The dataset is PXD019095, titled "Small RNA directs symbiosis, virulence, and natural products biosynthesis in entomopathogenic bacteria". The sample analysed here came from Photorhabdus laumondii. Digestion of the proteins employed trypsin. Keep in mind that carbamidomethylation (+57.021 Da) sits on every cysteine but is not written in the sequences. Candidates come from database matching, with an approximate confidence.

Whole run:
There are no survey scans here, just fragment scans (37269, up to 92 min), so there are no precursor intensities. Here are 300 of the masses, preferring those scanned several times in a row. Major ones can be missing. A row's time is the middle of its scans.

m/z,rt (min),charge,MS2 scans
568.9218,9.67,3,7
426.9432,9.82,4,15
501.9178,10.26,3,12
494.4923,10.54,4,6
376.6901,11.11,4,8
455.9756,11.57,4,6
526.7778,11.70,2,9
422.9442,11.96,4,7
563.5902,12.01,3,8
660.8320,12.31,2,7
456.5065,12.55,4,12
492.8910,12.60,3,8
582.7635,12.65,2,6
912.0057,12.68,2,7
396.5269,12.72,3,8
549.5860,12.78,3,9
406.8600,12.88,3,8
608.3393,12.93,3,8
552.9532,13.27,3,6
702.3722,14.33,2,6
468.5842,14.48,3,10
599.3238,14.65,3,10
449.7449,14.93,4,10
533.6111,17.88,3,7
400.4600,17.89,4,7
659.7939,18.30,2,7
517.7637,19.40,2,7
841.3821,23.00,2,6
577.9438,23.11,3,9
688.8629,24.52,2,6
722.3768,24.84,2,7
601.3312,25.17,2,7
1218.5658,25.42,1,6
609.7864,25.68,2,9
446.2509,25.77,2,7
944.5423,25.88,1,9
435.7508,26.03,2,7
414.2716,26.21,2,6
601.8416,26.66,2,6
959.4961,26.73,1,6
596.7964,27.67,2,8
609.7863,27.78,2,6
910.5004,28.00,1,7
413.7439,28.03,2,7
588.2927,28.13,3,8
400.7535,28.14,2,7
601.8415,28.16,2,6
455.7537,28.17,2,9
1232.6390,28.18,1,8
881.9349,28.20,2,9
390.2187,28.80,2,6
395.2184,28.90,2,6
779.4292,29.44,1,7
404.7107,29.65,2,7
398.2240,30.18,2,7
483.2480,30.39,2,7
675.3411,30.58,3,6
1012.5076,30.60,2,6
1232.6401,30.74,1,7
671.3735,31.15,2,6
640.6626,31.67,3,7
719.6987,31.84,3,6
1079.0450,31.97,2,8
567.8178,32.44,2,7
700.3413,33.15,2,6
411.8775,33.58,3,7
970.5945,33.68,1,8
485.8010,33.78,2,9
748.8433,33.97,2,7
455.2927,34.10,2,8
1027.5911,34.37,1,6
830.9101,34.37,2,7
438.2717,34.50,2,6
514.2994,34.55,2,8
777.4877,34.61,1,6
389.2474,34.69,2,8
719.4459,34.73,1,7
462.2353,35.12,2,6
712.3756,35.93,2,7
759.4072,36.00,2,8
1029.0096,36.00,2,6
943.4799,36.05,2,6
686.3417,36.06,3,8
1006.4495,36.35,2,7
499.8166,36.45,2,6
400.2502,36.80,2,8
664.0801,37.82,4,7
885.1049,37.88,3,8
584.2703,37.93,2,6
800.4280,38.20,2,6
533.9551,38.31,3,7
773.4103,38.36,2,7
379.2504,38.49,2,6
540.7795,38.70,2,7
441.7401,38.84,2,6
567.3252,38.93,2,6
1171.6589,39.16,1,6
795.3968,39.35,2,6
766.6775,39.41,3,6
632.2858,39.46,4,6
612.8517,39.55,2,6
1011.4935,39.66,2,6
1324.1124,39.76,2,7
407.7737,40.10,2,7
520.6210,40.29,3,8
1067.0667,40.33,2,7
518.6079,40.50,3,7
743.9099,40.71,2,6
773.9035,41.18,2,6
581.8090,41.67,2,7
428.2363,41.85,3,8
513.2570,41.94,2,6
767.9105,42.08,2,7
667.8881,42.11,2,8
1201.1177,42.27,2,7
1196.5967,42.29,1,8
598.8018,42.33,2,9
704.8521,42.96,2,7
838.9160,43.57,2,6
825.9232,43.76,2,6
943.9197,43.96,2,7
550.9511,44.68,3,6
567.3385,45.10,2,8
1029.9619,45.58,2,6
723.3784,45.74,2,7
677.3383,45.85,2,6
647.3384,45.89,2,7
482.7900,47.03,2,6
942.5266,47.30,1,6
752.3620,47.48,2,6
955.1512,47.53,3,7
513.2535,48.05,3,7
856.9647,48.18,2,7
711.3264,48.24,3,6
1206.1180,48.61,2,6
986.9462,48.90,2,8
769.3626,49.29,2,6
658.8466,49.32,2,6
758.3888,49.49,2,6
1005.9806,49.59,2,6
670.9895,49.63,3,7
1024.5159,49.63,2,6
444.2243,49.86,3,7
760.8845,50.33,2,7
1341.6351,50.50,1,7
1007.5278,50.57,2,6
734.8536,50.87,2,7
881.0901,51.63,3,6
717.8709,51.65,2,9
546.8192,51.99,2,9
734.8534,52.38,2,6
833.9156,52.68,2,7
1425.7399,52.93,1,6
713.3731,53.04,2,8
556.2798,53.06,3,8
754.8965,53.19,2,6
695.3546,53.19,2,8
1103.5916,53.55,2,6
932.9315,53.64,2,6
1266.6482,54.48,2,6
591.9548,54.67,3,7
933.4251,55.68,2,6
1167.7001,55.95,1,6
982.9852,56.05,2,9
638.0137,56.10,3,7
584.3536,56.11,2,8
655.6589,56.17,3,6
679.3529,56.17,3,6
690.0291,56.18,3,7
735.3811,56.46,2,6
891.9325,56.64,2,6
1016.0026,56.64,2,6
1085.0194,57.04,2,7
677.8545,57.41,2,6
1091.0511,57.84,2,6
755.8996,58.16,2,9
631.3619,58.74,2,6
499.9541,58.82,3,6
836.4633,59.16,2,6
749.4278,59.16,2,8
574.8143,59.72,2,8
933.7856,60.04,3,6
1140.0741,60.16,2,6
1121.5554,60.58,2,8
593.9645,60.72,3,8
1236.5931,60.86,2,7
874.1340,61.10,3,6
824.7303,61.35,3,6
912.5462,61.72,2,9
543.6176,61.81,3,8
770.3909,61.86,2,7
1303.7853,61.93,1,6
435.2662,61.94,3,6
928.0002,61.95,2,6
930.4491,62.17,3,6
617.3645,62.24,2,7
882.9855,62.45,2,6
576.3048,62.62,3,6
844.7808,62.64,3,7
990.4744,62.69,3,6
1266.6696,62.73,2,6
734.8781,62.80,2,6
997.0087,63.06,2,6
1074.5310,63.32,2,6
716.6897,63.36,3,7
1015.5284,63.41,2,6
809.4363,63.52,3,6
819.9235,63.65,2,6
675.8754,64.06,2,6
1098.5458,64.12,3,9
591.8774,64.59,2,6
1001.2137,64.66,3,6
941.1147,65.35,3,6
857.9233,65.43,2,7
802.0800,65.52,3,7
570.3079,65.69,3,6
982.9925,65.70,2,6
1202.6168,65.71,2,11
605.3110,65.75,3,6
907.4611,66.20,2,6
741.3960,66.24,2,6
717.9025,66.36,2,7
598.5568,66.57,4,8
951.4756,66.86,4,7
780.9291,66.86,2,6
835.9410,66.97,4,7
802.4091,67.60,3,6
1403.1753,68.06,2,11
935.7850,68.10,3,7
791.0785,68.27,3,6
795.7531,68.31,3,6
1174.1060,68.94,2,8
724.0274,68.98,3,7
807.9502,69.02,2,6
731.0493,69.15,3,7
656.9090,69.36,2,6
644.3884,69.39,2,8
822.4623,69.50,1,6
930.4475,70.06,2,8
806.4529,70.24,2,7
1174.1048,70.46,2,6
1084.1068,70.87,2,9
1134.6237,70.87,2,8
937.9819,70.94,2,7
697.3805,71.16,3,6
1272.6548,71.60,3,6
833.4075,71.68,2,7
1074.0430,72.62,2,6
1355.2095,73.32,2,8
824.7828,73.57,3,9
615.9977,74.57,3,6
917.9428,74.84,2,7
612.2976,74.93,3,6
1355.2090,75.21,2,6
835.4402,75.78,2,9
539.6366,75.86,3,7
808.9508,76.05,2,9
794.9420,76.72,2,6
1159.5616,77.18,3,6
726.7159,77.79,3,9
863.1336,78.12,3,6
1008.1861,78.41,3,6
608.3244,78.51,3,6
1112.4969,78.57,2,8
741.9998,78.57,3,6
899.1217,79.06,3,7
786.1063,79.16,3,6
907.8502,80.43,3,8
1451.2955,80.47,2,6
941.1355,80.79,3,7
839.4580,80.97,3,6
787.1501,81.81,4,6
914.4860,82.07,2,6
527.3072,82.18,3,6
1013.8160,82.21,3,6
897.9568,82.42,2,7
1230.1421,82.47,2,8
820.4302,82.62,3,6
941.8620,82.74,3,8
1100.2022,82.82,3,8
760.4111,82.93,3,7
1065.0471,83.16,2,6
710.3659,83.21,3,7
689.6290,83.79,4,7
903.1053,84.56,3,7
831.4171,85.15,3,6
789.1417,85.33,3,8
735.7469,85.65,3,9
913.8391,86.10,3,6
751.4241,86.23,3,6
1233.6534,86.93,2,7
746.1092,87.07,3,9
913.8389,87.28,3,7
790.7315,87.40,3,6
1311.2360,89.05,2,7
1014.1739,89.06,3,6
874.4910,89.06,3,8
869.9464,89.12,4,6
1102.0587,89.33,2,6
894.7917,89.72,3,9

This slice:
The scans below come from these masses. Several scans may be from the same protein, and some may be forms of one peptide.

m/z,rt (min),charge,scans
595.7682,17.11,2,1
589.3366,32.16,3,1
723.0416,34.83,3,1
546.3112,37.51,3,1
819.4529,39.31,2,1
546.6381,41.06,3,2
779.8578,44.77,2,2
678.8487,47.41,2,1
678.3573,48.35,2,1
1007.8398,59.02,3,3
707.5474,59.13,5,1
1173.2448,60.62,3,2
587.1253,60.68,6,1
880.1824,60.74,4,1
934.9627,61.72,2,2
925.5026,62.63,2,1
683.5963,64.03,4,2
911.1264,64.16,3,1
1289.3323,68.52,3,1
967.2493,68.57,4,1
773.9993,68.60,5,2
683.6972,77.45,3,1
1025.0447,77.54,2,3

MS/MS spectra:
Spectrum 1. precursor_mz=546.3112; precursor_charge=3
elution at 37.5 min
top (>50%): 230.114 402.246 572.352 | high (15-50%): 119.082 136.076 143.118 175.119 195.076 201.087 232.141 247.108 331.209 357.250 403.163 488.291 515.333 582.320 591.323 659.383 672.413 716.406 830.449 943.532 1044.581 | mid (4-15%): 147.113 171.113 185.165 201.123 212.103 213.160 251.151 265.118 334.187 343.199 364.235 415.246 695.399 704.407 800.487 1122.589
Candidates:
  TQLLHTLNGSGLAVGR (almost certain, 99%)
Annotated peaks: y1 (175.119); y2 (232.141); y3 (331.209); y4 (402.246); y5 (515.333); y6 (572.352); y7 (659.383); y8 (716.406); y9 (830.449); y10 (943.532); y11 (1044.581); y12 2+ (591.323); y14 2+ (704.407); b2 (230.114); b3 (343.199); b11 (1122.589); y12-H2O 2+ (582.320); y14-H2O 2+ (695.399); b2-H2O (212.103); internal-GL-CO (143.118); internal-GL (171.113); internal-LH (251.151); internal-LLH (364.235)

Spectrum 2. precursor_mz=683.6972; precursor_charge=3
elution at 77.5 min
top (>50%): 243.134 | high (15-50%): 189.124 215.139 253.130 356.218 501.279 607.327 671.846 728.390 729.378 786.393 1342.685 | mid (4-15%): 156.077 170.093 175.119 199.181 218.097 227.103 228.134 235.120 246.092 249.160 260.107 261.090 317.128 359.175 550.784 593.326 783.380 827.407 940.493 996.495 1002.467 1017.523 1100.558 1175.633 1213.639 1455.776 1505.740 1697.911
Candidates:
  IEIPEVLRPYMGGLEYIG (highly likely, 90%)
Annotated peaks: y2 (189.124); y9 (1002.467); b2 (243.134); b3 (356.218); b13 (1455.776); b13 2+ (728.390); b15 (1697.911); a2 (215.139); internal-GGL (228.134); internal-MGG (246.092); internal-MGGL (359.175)

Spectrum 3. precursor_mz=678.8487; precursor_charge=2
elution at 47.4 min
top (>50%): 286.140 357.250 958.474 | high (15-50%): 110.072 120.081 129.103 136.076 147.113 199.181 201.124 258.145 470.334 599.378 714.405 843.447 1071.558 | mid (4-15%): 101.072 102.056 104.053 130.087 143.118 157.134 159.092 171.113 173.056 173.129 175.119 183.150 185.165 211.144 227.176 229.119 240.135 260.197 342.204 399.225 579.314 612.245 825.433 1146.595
Candidates:
  GDILDEN[Deamidated]ELPLK (almost certain, 99%)
Annotated peaks: y1 (147.113); y2 (260.197); y3 (357.250); y4 (470.334); y5 (599.378); y6 (714.405); y7 (843.447); y8 (958.474); y9 (1071.558); b2 (173.056); b3 (286.140); b4 (399.225); y1-H2O (129.103); y1-NH3 (130.087); y7-H2O (825.433); a3 (258.145); internal-LP-CO (183.150); internal-IL-CO (199.181); internal-DI-CO (201.124); internal-LP (211.144); internal-IL (227.176); internal-DI (229.119); internal-DIL (342.204); immonium E (102.056)

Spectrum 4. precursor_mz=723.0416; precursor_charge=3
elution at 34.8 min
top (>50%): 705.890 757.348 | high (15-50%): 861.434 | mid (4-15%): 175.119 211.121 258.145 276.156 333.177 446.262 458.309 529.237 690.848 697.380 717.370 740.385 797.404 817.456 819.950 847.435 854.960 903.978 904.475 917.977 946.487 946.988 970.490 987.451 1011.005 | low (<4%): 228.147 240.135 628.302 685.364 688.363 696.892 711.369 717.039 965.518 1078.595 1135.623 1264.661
Candidates:
  ARGEDIDPLRQEVNQLGEK (almost certain, 99%)
Annotated peaks: y2 (276.156); y3 (333.177); y4 (446.262); y6 (688.363); y12 2+ (705.890); y14 2+ (819.950); y17 2+ (970.490); b2 (228.147); b5 (529.237); b7 (757.348); b12 2+ (690.848); b13 2+ (740.385); b14 2+ (797.404); b15 2+ (861.434); b16 2+ (917.977); b17 2+ (946.487); b18 2+ (1011.005); y2-H2O (258.145); y12-NH3 2+ (697.380); b2-NH3 (211.121); prec-H2O 3+ (717.039); prec-NH3 3+ (717.370); b17 2+ isotope (946.988)
Likely interfering peptide: VRENEPFDVALR, 2+, precursor 722.88. Ions: y1 (175.119); y4 (458.309); b5 (628.302); y7 (817.456); b8 (987.451)

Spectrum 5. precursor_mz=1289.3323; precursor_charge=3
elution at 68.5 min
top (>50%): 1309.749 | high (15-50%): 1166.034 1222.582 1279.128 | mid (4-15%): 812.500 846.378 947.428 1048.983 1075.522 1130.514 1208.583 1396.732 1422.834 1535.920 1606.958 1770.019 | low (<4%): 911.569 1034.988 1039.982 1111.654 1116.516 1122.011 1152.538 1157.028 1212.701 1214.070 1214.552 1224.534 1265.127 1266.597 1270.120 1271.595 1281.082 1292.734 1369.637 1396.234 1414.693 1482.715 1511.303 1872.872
Candidates:
  FGEDLFHTKPLEEEAESHYALIPTAEVPITNLVR (highly likely, 90%)
Annotated peaks: y7 (812.500); y8 (911.569); y10 (1111.654); y11 (1212.701); y12 (1309.749); y13 (1422.834); y14 (1535.920); y15 (1606.958); y16 (1770.019); y25 2+ (1396.234); b7 (846.378); b8 (947.428); b9 (1075.522); b12 (1414.693); b16 (1872.872); b18 2+ (1048.983); b19 2+ (1130.514); b20 2+ (1166.034); b21 2+ (1222.582); b22 2+ (1279.128); y12-NH3 (1292.734); b18-H2O 2+ (1039.982); b19-NH3 2+ (1122.011); b20-H2O 2+ (1157.028); b21-NH3 2+ (1214.070); b22-H2O 2+ (1270.120); b21-NH3 2+ isotope (1214.552); y25 2+ isotope (1396.732)

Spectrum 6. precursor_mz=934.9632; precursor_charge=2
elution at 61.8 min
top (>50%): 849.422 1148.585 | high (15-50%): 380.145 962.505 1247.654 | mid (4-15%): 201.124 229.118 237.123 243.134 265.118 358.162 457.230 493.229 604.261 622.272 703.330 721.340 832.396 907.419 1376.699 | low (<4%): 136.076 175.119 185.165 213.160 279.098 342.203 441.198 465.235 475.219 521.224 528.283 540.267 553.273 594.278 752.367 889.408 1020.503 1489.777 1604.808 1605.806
Candidates:
  TYDLEVWLPAQNTYR (almost certain, 99%)
Annotated peaks: y1 (175.119); y4 (553.273); y6 (752.367); y7 (849.422); y8 (962.505); y9 (1148.585); y10 (1247.654); y11 (1376.699); y12 (1489.777); y13 (1604.808); b2 (265.118); b3 (380.145); b4 (493.229); b5 (622.272); b6 (721.340); b7 (907.419); b8 (1020.503); y7-NH3 (832.396); b4-H2O (475.219); b5-H2O (604.261); b6-H2O (703.330); b7-H2O (889.408); a2 (237.123); a4 (465.235); a5 (594.278); internal-DL-CO (201.124); internal-DL (229.118); internal-LE (243.134); internal-YD (279.098); internal-LEV (342.203); internal-DLE (358.162); internal-DLEV (457.230); internal-YDLE (521.224); internal-LEVW (528.283); immonium Y (136.076); y13 isotope (1605.806)

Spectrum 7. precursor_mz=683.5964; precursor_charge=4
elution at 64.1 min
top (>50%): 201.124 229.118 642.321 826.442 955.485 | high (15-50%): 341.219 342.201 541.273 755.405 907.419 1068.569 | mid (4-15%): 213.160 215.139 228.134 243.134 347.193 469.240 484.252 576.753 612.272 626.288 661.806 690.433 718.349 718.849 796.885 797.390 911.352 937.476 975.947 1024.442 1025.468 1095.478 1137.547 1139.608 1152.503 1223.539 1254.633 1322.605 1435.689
Candidates:
  VELVQIVHPDESMDALEALTGHAEK (almost certain, 99%)
Annotated peaks: y3 (347.193); y4 (484.252); y5 (541.273); y6 (642.321); y7 (755.405); y8 (826.442); y9 (955.485); y10 (1068.569); y11 (1139.608); y12 (1254.633); y17 2+ (907.419); y18 2+ (975.947); y22 3+ (797.390); b2 (229.118); b3 (342.201); b14 2+ (796.885); y9-H2O (937.476); y9-H2O 2+ (469.240); y21-NH3 2+ (1137.547); a2 (201.124); internal-LV (213.160); internal-LT (215.139); internal-VQ (228.134); internal-EL (243.134); internal-LVQ (341.219)

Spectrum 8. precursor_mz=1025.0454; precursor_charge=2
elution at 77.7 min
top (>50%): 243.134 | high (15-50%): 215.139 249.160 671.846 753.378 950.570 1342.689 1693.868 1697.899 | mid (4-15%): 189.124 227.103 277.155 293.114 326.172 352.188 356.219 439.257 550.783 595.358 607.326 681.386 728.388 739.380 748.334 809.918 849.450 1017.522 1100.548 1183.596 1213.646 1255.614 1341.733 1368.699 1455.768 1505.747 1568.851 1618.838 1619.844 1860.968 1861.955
Same neutral mass as scan 2, in a different charge state and at about the same time. The peaks in common include that scan's b2, b3, b13, b13 2+, b15 and y2.
Candidates:
  IEIPEVLRPYMGGLEYIG (almost certain, 99%)
Annotated peaks: y2 (189.124); y3 (352.188); y11 (1255.614); y12 (1368.699); y15 (1693.868); b2 (243.134); b3 (356.219); b6 (681.386); b8 (950.570); b11 (1341.733); b13 (1455.768); b13 2+ (728.388); b14 (1568.851); b15 (1697.899); b15 2+ (849.450); b16 (1860.968); a2 (215.139); internal-PE (227.103); internal-YI-CO (249.160); internal-YI (277.155); internal-EY (293.114); internal-PEV (326.172); internal-IPEV (439.257); internal-PEVLR (595.358); b16 isotope (1861.955)

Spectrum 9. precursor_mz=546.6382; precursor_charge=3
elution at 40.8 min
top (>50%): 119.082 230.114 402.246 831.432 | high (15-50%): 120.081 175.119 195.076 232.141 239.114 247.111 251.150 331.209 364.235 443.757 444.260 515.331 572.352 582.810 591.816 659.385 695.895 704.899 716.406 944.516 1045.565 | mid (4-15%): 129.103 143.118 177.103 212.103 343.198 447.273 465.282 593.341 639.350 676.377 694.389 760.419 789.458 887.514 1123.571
Against scan 1, the neutral mass is about 0.98 Da heavier. The peaks in common include scan 1's y1, y2, y3, y4, y5, y6, y7 and y8. Moved by the same mass, divided by the ion's charge: scan 1's b11 to 1123.571, y9 to 831.432, y10 to 944.516, y11 to 1045.565, y12 2+ to 591.816.
Candidates:
  TQLLHTLN[Deamidated]GSGLAVGR (almost certain, 99%)
Annotated peaks: y1 (175.119); y2 (232.141); y3 (331.209); y4 (402.246); y5 (515.331); y6 (572.352); y7 (659.385); y8 (716.406); y9 (831.432); y10 (944.516); y11 (1045.565); y12 2+ (591.816); y14 2+ (704.899); b2 (230.114); b3 (343.198); b5 (593.341); b6 (694.389); b11 (1123.571); y12-H2O 2+ (582.810); y13-H2O 2+ (639.350); y14-H2O 2+ (695.895); y15-NH3 2+ (760.419); b2-H2O (212.103); b6-H2O (676.377); b7-H2O (789.458); internal-HT (239.114); internal-LH (251.150); internal-LLH (364.235); internal-LLHT (465.282)

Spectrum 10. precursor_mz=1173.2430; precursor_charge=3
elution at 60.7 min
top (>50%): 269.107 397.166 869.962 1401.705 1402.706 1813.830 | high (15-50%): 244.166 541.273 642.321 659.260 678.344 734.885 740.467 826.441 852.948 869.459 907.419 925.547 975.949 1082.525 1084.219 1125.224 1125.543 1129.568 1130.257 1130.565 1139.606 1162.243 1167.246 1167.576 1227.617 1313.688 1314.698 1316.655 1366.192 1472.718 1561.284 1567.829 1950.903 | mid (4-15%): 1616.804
Compared with scan 7, the neutral mass is about 786.35 Da heavier. Recurring here: that scan's y5, y6, y8, y11, y17 2+ and y18 2+.
Candidates:
  MHQFDKVELVQIVHPDESMDALEALTGHAEK (almost certain, 99%)
Annotated peaks: y5 (541.273); y6 (642.321); y8 (826.441); y11 (1139.606); y14 (1472.718); y17 (1813.830); y17 2+ (907.419); y18 (1950.903); y18 2+ (975.949); y24 2+ (1316.655); y25 2+ (1366.192); y28 2+ (1561.284); y30 3+ (1129.568); b2 (269.107); b3 (397.166); b5 (659.260); b10 (1227.617); b11 2+ (678.344); b12 2+ (734.885); b13 (1567.829); b14 2+ (852.948); y29-NH3 2+ (1616.804); prec-H2O 3+ (1167.246); prec-NH3 3+ (1167.576)

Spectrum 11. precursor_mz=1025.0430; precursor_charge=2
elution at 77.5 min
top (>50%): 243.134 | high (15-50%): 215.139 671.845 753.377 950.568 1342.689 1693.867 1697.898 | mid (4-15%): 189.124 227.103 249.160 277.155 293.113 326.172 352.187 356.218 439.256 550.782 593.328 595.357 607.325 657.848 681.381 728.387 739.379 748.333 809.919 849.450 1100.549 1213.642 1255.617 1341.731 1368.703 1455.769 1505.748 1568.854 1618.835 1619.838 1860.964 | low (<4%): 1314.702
The same neutral mass as scan 2, at another charge and at about the same time. Shared peaks include that scan's b2, b3, b13, b13 2+, b15 and y2.
Candidates:
  IEIPEVLRPYMGGLEYIG (almost certain, 99%)
Annotated peaks: y2 (189.124); y3 (352.187); y11 (1255.617); y12 (1368.703); y15 (1693.867); b2 (243.134); b3 (356.218); b6 (681.381); b8 (950.568); b11 (1341.731); b13 (1455.769); b13 2+ (728.387); b14 (1568.854); b15 (1697.898); b15 2+ (849.450); b16 (1860.964); a2 (215.139); internal-PE (227.103); internal-YI-CO (249.160); internal-YI (277.155); internal-EY (293.113); internal-PEV (326.172); internal-IPEV (439.256); internal-PEVLR (595.357)

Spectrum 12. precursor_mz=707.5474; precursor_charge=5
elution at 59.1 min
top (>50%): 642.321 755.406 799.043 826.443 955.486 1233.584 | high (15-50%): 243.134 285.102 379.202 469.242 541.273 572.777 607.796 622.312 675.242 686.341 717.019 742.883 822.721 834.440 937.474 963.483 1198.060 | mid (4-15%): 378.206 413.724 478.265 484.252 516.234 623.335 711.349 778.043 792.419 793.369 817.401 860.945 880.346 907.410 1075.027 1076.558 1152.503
Relative to scan 10, this peptide measures about 15.99 Da heavier. Shared peaks include that scan's y5, y6 and y8. Shifted by that mass, divided by the ion's charge: that scan's b2 to 285.102, b11 2+ to 686.341, b12 2+ to 742.883, b14 2+ to 860.945.
Candidates:
  M[Oxidation]HQFDKVELVQIVHPDESMDALEALTGHAEK (almost certain, 98%)
Annotated peaks: y4 (484.252); y5 (541.273); y6 (642.321); y7 (755.406); y7 2+ (378.206); y8 (826.443); y8 2+ (413.724); y9 (955.486); b2 (285.102); b8 2+ (516.234); b9 2+ (572.777); b10 2+ (622.312); b11 2+ (686.341); b12 2+ (742.883); b13 2+ (792.419); b14 2+ (860.945); b18 2+ (1075.027); b18 3+ (717.019); b20 2+ (1198.060); b20 3+ (799.043); b21 2+ (1233.584); b21 3+ (822.721); y9-H2O (937.474); y9-H2O 2+ (469.242); internal-EL (243.134)

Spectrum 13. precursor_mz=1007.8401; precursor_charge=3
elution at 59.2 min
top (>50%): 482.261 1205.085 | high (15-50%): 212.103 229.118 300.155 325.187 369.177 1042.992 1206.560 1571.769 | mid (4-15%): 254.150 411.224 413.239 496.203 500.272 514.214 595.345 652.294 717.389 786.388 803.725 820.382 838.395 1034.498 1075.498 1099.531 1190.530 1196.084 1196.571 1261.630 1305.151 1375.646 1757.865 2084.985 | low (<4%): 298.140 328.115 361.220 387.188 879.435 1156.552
Candidates:
  DLALSIPNIPDDSVPVGKDENDNLEVSR (almost certain, 99%)
Annotated peaks: y3 (361.220); y6 (717.389); y9 (1075.498); y10 (1190.530); y12 (1375.646); y14 (1571.769); y14 2+ (786.388); y16 (1757.865); y16 2+ (879.435); y19 (2084.985); y19 2+ (1042.992); y20 2+ (1099.531); y21 2+ (1156.552); y22 2+ (1205.085); y23 2+ (1261.630); b2 (229.118); b3 (300.155); b4 (413.239); b5 (500.272); y22-H2O 2+ (1196.084); y22-NH3 2+ (1196.571); b5-H2O (482.261); b6-H2O (595.345); internal-PN (212.103); internal-PVG (254.150); internal-IPN (325.187); internal-PDD (328.115); internal-PDDSV (514.214); internal-PNIPDD (652.294)

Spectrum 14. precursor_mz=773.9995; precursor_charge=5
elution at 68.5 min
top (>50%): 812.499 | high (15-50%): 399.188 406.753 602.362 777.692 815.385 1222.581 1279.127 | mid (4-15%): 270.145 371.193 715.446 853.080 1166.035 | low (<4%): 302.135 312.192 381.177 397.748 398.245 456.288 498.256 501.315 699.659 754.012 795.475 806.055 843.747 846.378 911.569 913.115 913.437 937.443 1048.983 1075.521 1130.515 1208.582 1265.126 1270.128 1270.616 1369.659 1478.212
The same neutral mass as scan 5, in a different charge state and at about the same time. The peaks in common include that scan's b9, b18 2+, b19 2+, b20 2+, b21 2+, b22 2+, y7 and y8.
Candidates:
  FGEDLFHTKPLEEEAESHYALIPTAEVPITNLVR (highly likely, 90%)
Annotated peaks: y4 (501.315); y5 (602.362); y6 (715.446); y7 (812.499); y7 2+ (406.753); y8 (911.569); y8 2+ (456.288); b7 (846.378); b9 (1075.521); b18 2+ (1048.983); b18 3+ (699.659); b19 2+ (1130.515); b19 3+ (754.012); b20 2+ (1166.035); b20 3+ (777.692); b21 2+ (1222.581); b21 3+ (815.385); b22 2+ (1279.127); b22 3+ (853.080); b26 2+ (1478.212); y7-NH3 (795.475); y7-H2O 2+ (397.748); y7-NH3 2+ (398.245); b22-NH3 2+ (1270.616); b24-NH3 2+ (1369.659); internal-PTA (270.145); internal-TAE (302.135); internal-IPT (312.192); internal-PTAE (399.188); internal-PTAEV (498.256)

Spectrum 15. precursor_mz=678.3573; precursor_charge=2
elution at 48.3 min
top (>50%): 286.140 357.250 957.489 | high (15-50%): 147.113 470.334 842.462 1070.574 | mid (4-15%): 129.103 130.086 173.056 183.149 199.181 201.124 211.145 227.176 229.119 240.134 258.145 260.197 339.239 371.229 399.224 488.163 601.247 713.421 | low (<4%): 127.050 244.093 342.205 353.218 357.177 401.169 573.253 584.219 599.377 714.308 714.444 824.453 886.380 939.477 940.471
Relative to scan 3, the neutral mass is about 0.98 Da lighter. The peaks in common include scan 3's b2, b3, b4, y1, y2, y3, y4 and y5. Shifted by that mass: scan 3's y6 to 713.421, y7 to 842.462, y8 to 957.489, y9 to 1070.574.
Candidates:
  GDILDENELPLK (almost certain, 99%)
Annotated peaks: y1 (147.113); y2 (260.197); y3 (357.250); y4 (470.334); y5 (599.377); y6 (713.421); y7 (842.462); y8 (957.489); y9 (1070.574); b2 (173.056); b3 (286.140); b4 (399.224); b8 (886.380); y1-H2O (129.103); y1-NH3 (130.086); y3-H2O (339.239); y7-H2O (824.453); y8-H2O (939.477); y8-NH3 (940.471); a3 (258.145); a4 (371.229); internal-LP-CO (183.149); internal-IL-CO (199.181); internal-DI-CO (201.124); internal-LP (211.145); internal-IL (227.176); internal-DI (229.119); internal-EN (244.093); internal-DIL (342.205); internal-NEL (357.177); internal-DENE (488.163)

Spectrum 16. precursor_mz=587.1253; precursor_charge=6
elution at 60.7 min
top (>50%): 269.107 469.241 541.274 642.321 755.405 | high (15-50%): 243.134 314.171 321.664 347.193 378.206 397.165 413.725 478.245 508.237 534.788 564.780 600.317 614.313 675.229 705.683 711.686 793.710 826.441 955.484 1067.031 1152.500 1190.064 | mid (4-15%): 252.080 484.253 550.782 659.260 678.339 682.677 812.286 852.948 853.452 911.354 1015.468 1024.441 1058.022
Same neutral mass as scan 10, at another charge and at about the same time. The peaks in common include that scan's b2, b3, b5, b11 2+, b14 2+, y5, y6 and y8.
Candidates:
  MHQFDKVELVQIVHPDESMDALEALTGHAEK (almost certain, 99%)
Annotated peaks: y3 (347.193); y4 (484.253); y5 (541.274); y6 (642.321); y6 2+ (321.664); y7 (755.405); y7 2+ (378.206); y8 (826.441); y8 2+ (413.725); y9 (955.484); y9 2+ (478.245); y10 2+ (534.788); b2 (269.107); b3 (397.165); b5 (659.260); b8 (1015.468); b8 2+ (508.237); b9 2+ (564.780); b10 2+ (614.313); b11 2+ (678.339); b14 2+ (852.948); b17 3+ (682.677); b18 2+ (1067.031); b18 3+ (711.686); b20 2+ (1190.064); b20 3+ (793.710); y9-H2O 2+ (469.241); b18-H2O 2+ (1058.022); internal-EL (243.134); internal-ALE (314.171); internal-PDESMD (675.229); b14 2+ isotope (853.452)

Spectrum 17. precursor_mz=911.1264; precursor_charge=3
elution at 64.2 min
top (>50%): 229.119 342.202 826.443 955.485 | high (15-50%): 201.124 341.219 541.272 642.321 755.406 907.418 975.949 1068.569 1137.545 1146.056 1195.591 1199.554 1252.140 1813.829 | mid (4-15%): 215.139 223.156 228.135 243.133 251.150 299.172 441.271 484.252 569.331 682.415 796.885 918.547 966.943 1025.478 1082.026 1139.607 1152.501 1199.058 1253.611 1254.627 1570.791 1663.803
The same neutral mass as scan 7, at another charge and at about the same time. The peaks in common include scan 7's y7, y8, y9, y10, y11, y12, y17 2+ and y18 2+.
Candidates:
  VELVQIVHPDESMDALEALTGHAEK (almost certain, 99%)
Annotated peaks: y4 (484.252); y5 (541.272); y6 (642.321); y7 (755.406); y8 (826.443); y9 (955.485); y10 (1068.569); y11 (1139.607); y12 (1254.627); y17 (1813.829); y17 2+ (907.418); y18 2+ (975.949); y19 2+ (1025.478); y20 2+ (1082.026); y21 2+ (1146.056); y22 2+ (1195.591); y23 2+ (1252.140); b2 (229.119); b3 (342.202); b4 (441.271); b5 (569.331); b6 (682.415); b8 (918.547); b14 2+ (796.885); b15 (1663.803); y18-H2O 2+ (966.943); y21-NH3 2+ (1137.545); a2 (201.124); internal-LT (215.139); internal-VQ (228.135); internal-EL (243.133); internal-LVQ (341.219)

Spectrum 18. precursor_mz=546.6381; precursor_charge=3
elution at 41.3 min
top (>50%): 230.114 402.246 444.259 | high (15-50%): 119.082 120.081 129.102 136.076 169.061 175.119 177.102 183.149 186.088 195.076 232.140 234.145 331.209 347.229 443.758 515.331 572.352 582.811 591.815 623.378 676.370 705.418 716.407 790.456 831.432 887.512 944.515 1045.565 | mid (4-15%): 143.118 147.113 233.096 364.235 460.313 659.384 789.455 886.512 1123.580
Same precursor as scan 9. Recurring here: that scan's y5, y6, y7, y8, y9, y10, y11 and y12 2+.
Candidates:
  TQLLHTLN[Deamidated]GSGLAVGR (almost certain, 99%)
Annotated peaks: y1 (175.119); y2 (232.140); y3 (331.209); y4 (402.246); y5 (515.331); y6 (572.352); y7 (659.384); y8 (716.407); y9 (831.432); y10 (944.515); y11 (1045.565); y12 2+ (591.815); b2 (230.114); b11 (1123.580); y12-H2O 2+ (582.811); b7-H2O (789.455); internal-LLH (364.235)

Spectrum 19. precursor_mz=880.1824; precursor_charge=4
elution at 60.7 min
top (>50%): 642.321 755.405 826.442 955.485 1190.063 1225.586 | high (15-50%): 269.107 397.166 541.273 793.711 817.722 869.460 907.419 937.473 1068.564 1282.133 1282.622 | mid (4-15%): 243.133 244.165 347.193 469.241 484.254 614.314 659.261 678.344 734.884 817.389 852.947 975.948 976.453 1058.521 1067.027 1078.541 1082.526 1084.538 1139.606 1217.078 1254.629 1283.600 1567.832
The same neutral mass as scan 10, at another charge and at about the same time. Recurring here: scan 10's b13, b14 2+, y5, y6, y8, y11, y17 2+ and y18 2+.
Candidates:
  MHQFDKVELVQIVHPDESMDALEALTGHAEK (almost certain, 99%)
Annotated peaks: y3 (347.193); y4 (484.254); y5 (541.273); y6 (642.321); y7 (755.405); y8 (826.442); y9 (955.485); y10 (1068.564); y11 (1139.606); y12 (1254.629); y17 2+ (907.419); y18 2+ (975.948); b2 (269.107); b3 (397.166); b5 (659.261); b10 2+ (614.314); b11 2+ (678.344); b12 2+ (734.884); b13 (1567.832); b14 2+ (852.947); b18 2+ (1067.027); b20 2+ (1190.063); b20 3+ (793.711); b21 2+ (1225.586); b21 3+ (817.389); y9-H2O (937.473); y9-H2O 2+ (469.241); b18-NH3 2+ (1058.521); internal-EL (243.133); b21 3+ isotope (817.722); y18 2+ isotope (976.453)

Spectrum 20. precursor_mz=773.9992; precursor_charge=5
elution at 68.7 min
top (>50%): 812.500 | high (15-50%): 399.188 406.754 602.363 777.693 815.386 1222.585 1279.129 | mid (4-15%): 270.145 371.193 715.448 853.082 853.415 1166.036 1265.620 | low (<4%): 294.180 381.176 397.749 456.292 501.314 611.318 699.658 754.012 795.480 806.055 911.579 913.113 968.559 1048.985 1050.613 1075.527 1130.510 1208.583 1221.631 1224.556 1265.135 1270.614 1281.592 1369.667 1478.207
The same precursor as scan 14 and at about the same time. The peaks in common include that scan's b22 3+, b26 2+, y4, y5, y6, y7, y7 2+ and y8 2+.
Candidates:
  FGEDLFHTKPLEEEAESHYALIPTAEVPITNLVR (highly likely, 90%)
Annotated peaks: y4 (501.314); y5 (602.363); y6 (715.448); y7 (812.500); y7 2+ (406.754); y8 2+ (456.292); b9 (1075.527); b18 2+ (1048.985); b18 3+ (699.658); b19 2+ (1130.510); b19 3+ (754.012); b20 2+ (1166.036); b20 3+ (777.693); b21 2+ (1222.585); b21 3+ (815.386); b22 2+ (1279.129); b22 3+ (853.082); b26 2+ (1478.207); y7-NH3 (795.480); y7-H2O 2+ (397.749); b22-NH3 2+ (1270.614); b24-NH3 2+ (1369.667); internal-PTA (270.145); internal-PTAE (399.188); b22 3+ isotope (853.415)

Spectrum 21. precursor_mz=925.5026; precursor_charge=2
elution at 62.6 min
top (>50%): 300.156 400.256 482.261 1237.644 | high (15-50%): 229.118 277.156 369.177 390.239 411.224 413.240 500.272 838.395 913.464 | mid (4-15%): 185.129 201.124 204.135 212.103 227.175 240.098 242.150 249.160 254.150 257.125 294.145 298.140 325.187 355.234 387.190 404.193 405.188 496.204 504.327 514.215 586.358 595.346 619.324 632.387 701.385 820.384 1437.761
Against scan 13, this peptide measures about 1171.51 Da lighter. Recurring here: scan 13's b2, b3, b4 and b5. Moved by the same mass, divided by the ion's charge: scan 13's y12 to 204.135 (y2 here), y14 to 400.256 (y4 here), y16 to 586.358 (y6 here), y19 to 913.464 (y9 here), y22 2+ to 619.324 (y12 2+ here).
Candidates:
  DLALSIPNIPDDSVPVGK (almost certain, 99%)
Annotated peaks: y2 (204.135); y4 (400.256); y6 (586.358); y7 (701.385); y9 (913.464); y12 (1237.644); y12 2+ (619.324); y14 (1437.761); b2 (229.118); b3 (300.156); b4 (413.240); b5 (500.272); b5-H2O (482.261); b6-H2O (595.346); a2 (201.124); internal-LA (185.129); internal-PN (212.103); internal-PVG (254.150); internal-IPN (325.187); internal-PDDSV (514.215)

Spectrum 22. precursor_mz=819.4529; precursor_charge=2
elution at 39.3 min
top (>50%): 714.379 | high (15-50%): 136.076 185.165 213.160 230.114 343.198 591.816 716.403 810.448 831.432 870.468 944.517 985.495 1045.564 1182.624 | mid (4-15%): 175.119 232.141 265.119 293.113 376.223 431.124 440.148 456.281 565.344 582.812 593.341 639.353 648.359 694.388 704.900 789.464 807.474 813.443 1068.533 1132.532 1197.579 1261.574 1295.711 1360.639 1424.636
Same neutral mass as scan 18, in a different charge state, but 2 min earlier. The peaks in common include that scan's b2, y1, y2, y8, y9, y10, y11 and y12 2+.
Candidates:
  TQLLHTLN[Deamidated]GSGLAVGR (almost certain, 98%)
Annotated peaks: y1 (175.119); y2 (232.141); y8 (716.403); y9 (831.432); y10 (944.517); y11 (1045.564); y12 (1182.624); y12 2+ (591.816); y13 (1295.711); y13 2+ (648.359); y14 2+ (704.900); b2 (230.114); b3 (343.198); b4 (456.281); b5 (593.341); b6 (694.388); b7 (807.474); y12-H2O 2+ (582.812); y13-H2O 2+ (639.353); b7-H2O (789.464); a5 (565.344); prec-H2O 2+ (810.448)

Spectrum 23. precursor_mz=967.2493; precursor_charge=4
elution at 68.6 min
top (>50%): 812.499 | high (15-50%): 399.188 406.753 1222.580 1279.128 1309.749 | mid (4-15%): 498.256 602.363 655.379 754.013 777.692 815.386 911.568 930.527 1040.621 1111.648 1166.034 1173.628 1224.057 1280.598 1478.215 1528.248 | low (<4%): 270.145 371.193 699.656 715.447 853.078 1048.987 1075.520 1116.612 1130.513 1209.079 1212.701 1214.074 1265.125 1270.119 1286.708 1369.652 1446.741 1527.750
Same neutral mass as scan 14, at another charge and at about the same time. The peaks in common include that scan's b22 2+, b22 3+, b26 2+, y5, y6, y7, y7 2+ and y8.
Candidates:
  FGEDLFHTKPLEEEAESHYALIPTAEVPITNLVR (highly likely, 90%)
Annotated peaks: y5 (602.363); y6 (715.447); y7 (812.499); y7 2+ (406.753); y8 (911.568); y9 (1040.621); y10 (1111.648); y11 (1212.701); y12 (1309.749); y12 2+ (655.379); b9 (1075.520); b18 2+ (1048.987); b18 3+ (699.656); b19 2+ (1130.513); b19 3+ (754.013); b20 2+ (1166.034); b20 3+ (777.692); b21 2+ (1222.580); b21 3+ (815.386); b22 2+ (1279.128); b22 3+ (853.078); b26 2+ (1478.215); b27 2+ (1527.750); b21-NH3 2+ (1214.074); b22-H2O 2+ (1270.119); b24-NH3 2+ (1369.652); internal-PTA (270.145); internal-PTAE (399.188); internal-PTAEV (498.256); b27 2+ isotope (1528.248)
Likely interfering peptide: SITDACIGWADTEILLR, 2+, precursor 967.49. Ions: y8 (930.527); y9 (1116.612); y10 (1173.628); y11 (1286.708); y12 (1446.741)

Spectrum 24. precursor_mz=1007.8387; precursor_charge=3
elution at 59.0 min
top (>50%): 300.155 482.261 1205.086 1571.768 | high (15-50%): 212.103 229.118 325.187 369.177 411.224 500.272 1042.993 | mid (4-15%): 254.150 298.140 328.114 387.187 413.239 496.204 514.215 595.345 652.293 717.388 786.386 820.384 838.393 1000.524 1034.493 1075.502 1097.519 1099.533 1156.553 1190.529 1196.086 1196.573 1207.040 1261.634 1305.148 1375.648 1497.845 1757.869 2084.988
The same precursor as scan 13 and at about the same time. Recurring here: that scan's y14 2+, y16, y19, y19 2+, y20 2+, y21 2+, y22 2+ and y23 2+.
Candidates:
  DLALSIPNIPDDSVPVGKDENDNLEVSR (almost certain, 99%)
Annotated peaks: y6 (717.388); y9 (1075.502); y10 (1190.529); y12 (1375.648); y14 (1571.768); y14 2+ (786.386); y16 (1757.869); y19 (2084.988); y19 2+ (1042.993); y20 2+ (1099.533); y21 2+ (1156.553); y22 2+ (1205.086); y23 2+ (1261.634); y24 2+ (1305.148); b2 (229.118); b3 (300.155); b4 (413.239); b5 (500.272); y22-H2O 2+ (1196.086); y22-NH3 2+ (1196.573); b5-H2O (482.261); b6-H2O (595.345); internal-PN (212.103); internal-PVG (254.150); internal-IPN (325.187); internal-PDD (328.114); internal-PDDSV (514.215); internal-PNIPDD (652.293)

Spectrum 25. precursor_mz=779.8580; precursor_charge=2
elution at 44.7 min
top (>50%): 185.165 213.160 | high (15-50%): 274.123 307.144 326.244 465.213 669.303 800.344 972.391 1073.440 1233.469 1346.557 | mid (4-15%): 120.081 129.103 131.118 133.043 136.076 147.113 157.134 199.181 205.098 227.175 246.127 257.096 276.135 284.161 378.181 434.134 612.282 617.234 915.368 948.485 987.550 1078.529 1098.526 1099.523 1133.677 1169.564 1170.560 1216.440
Candidates:
  VLLCTGDMGFSACK (almost certain, 99%)
Annotated peaks: y1 (147.113); y2 (307.144); y3 (378.181); y4 (465.213); y5 (612.282); y6 (669.303); y7 (800.344); y8 (915.368); y9 (972.391); y10 (1073.440); y11 (1233.469); y11 2+ (617.234); y12 (1346.557); b2 (213.160); b3 (326.244); y1-H2O (129.103); y11-NH3 (1216.440); a2 (185.165); internal-LL-CO (199.181); internal-GF (205.098); internal-LL (227.175); internal-LC-CO (246.127); internal-LC (274.123); internal-CTGD (434.134); immonium F (120.081); immonium C(cam) (133.043)

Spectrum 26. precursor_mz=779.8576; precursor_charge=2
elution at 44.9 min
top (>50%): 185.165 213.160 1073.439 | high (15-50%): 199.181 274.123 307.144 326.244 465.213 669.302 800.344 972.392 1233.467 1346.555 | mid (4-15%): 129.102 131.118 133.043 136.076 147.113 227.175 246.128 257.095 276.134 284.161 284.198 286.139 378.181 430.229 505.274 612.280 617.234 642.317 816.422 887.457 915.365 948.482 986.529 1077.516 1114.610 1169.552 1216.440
The same precursor as scan 25 and at about the same time. Shared peaks include scan 25's y6, y7, y8, y9, y10, y11, y11 2+ and y12.
Candidates:
  VLLCTGDMGFSACK (almost certain, 99%)
Annotated peaks: y1 (147.113); y2 (307.144); y3 (378.181); y4 (465.213); y5 (612.280); y6 (669.302); y7 (800.344); y8 (915.365); y9 (972.392); y10 (1073.439); y11 (1233.467); y11 2+ (617.234); y12 (1346.555); b2 (213.160); b3 (326.244); y1-H2O (129.102); y11-NH3 (1216.440); a2 (185.165); internal-LL-CO (199.181); internal-LL (227.175); internal-LC-CO (246.128); internal-LC (274.123); immonium C(cam) (133.043)

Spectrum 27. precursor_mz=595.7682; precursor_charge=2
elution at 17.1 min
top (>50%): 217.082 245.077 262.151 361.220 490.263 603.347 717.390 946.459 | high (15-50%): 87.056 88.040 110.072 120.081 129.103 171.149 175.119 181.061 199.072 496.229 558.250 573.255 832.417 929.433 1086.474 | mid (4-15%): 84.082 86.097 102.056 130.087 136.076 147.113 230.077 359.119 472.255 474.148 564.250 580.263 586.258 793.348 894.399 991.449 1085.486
Candidates:
  DENDNLEVSR (almost certain, 99%)
Annotated peaks: y1 (175.119); y2 (262.151); y3 (361.220); y4 (490.263); y5 (603.347); y6 (717.390); y7 (832.417); y8 (946.459); b2 (245.077); b3 (359.119); b4 (474.148); y4-H2O (472.255); y8-NH3 (929.433); a1 (88.040); a2 (217.082); internal-ND (230.077); immonium L/I (86.097); immonium N (87.056); immonium E (102.056)

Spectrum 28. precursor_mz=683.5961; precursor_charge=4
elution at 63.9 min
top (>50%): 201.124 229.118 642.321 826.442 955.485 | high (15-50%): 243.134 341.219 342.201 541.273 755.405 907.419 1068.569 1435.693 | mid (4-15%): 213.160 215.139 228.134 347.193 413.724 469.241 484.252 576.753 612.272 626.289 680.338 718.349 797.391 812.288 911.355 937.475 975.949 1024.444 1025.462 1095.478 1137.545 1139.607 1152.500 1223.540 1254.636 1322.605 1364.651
Same precursor as scan 7 and at about the same time. The peaks in common include scan 7's y8, y9, y10, y11, y12, y17 2+, y18 2+ and y22 3+.
Candidates:
  VELVQIVHPDESMDALEALTGHAEK (almost certain, 99%)
Annotated peaks: y3 (347.193); y4 (484.252); y5 (541.273); y6 (642.321); y7 (755.405); y8 (826.442); y8 2+ (413.724); y9 (955.485); y10 (1068.569); y11 (1139.607); y12 (1254.636); y17 2+ (907.419); y18 2+ (975.949); y22 3+ (797.391); b2 (229.118); b3 (342.201); y9-H2O (937.475); y9-H2O 2+ (469.241); y21-NH3 2+ (1137.545); a2 (201.124); internal-LV (213.160); internal-LT (215.139); internal-VQ (228.134); internal-EL (243.134); internal-LVQ (341.219)

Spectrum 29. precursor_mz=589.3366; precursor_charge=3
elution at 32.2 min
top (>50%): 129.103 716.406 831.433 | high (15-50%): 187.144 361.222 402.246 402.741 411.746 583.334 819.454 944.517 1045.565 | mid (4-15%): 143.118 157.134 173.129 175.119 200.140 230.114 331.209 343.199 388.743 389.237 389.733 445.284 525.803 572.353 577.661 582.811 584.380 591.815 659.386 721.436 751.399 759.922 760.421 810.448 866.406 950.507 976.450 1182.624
Relative to scan 9, the neutral mass is about 128.10 Da heavier. Shared peaks include scan 9's y4, y6, y7, y8, y9, y10, y11 and y12 2+. Moved by the same mass: that scan's b5 to 721.436 (b6 here).
Candidates:
  KTQLLHTLN[Deamidated]GSGLAVGR (almost certain, 99%)
Annotated peaks: y1 (175.119); y3 (331.209); y4 (402.246); y6 (572.353); y7 (659.386); y8 (716.406); y9 (831.433); y10 (944.517); y11 (1045.565); y12 (1182.624); y12 2+ (591.815); y16 2+ (819.454); b5 (584.380); b6 (721.436); b6 2+ (361.222); b7 2+ (411.746); b9 2+ (525.803); y12-H2O 2+ (582.811); y15-H2O 2+ (759.922); y15-NH3 2+ (760.421); y16-H2O 2+ (810.448); b7-H2O 2+ (402.741); prec-H2O 3+ (583.334); internal-TQ (230.114); internal-TQL (343.199)

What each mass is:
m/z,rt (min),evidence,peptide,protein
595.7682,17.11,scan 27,DENDNLEVSR,serS
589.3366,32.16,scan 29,KTQLLHTLN[Deamidated]GSGLAVGR,serS
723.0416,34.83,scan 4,ARGEDIDPLRQEVNQLGEK,serS
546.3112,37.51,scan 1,TQLLHTLNGSGLAVGR,serS
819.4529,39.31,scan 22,TQLLHTLN[Deamidated]GSGLAVGR,serS
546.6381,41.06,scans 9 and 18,TQLLHTLN[Deamidated]GSGLAVGR,serS
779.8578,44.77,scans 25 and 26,VLLCTGDMGFSACK,serS
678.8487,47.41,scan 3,GDILDEN[Deamidated]ELPLK,serS
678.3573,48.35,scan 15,GDILDENELPLK,serS
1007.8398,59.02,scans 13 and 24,DLALSIPNIPDDSVPVGKDENDNLEVSR,serS
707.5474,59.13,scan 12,M[Oxidation]HQFDKVELVQIVHPDESMDALEALTGHAEK,serS
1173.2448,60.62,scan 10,MHQFDKVELVQIVHPDESMDALEALTGHAEK,serS
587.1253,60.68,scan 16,MHQFDKVELVQIVHPDESMDALEALTGHAEK,serS
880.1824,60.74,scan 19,MHQFDKVELVQIVHPDESMDALEALTGHAEK,serS
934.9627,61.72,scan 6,TYDLEVWLPAQNTYR,serS
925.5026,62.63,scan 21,DLALSIPNIPDDSVPVGK,serS
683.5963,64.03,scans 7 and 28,VELVQIVHPDESMDALEALTGHAEK,serS
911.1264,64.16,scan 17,VELVQIVHPDESMDALEALTGHAEK,serS
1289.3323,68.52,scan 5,FGEDLFHTKPLEEEAESHYALIPTAEVPITNLVR,serS
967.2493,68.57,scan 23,FGEDLFHTKPLEEEAESHYALIPTAEVPITNLVR,serS
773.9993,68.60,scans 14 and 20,FGEDLFHTKPLEEEAESHYALIPTAEVPITNLVR,serS
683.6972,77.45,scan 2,IEIPEVLRPYMGGLEYIG,serS
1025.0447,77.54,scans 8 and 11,IEIPEVLRPYMGGLEYIG,serS

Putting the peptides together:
- Scans 1, 2, 3, 4, 5, 6, 7, 8, 9, 10, 11, 12, 13, 14, 15, 16, 17, 18, 19, 20, 21, 22, 23, 24, 25, 26, 27, 28 and 29: 13 peptides of Serine--tRNA ligase (serS, Q7N6E7). These scans cover residues 63-81, 98-125, 213-258, 283-313, 325-353, 380-396 and 412-429 of its 429 residues.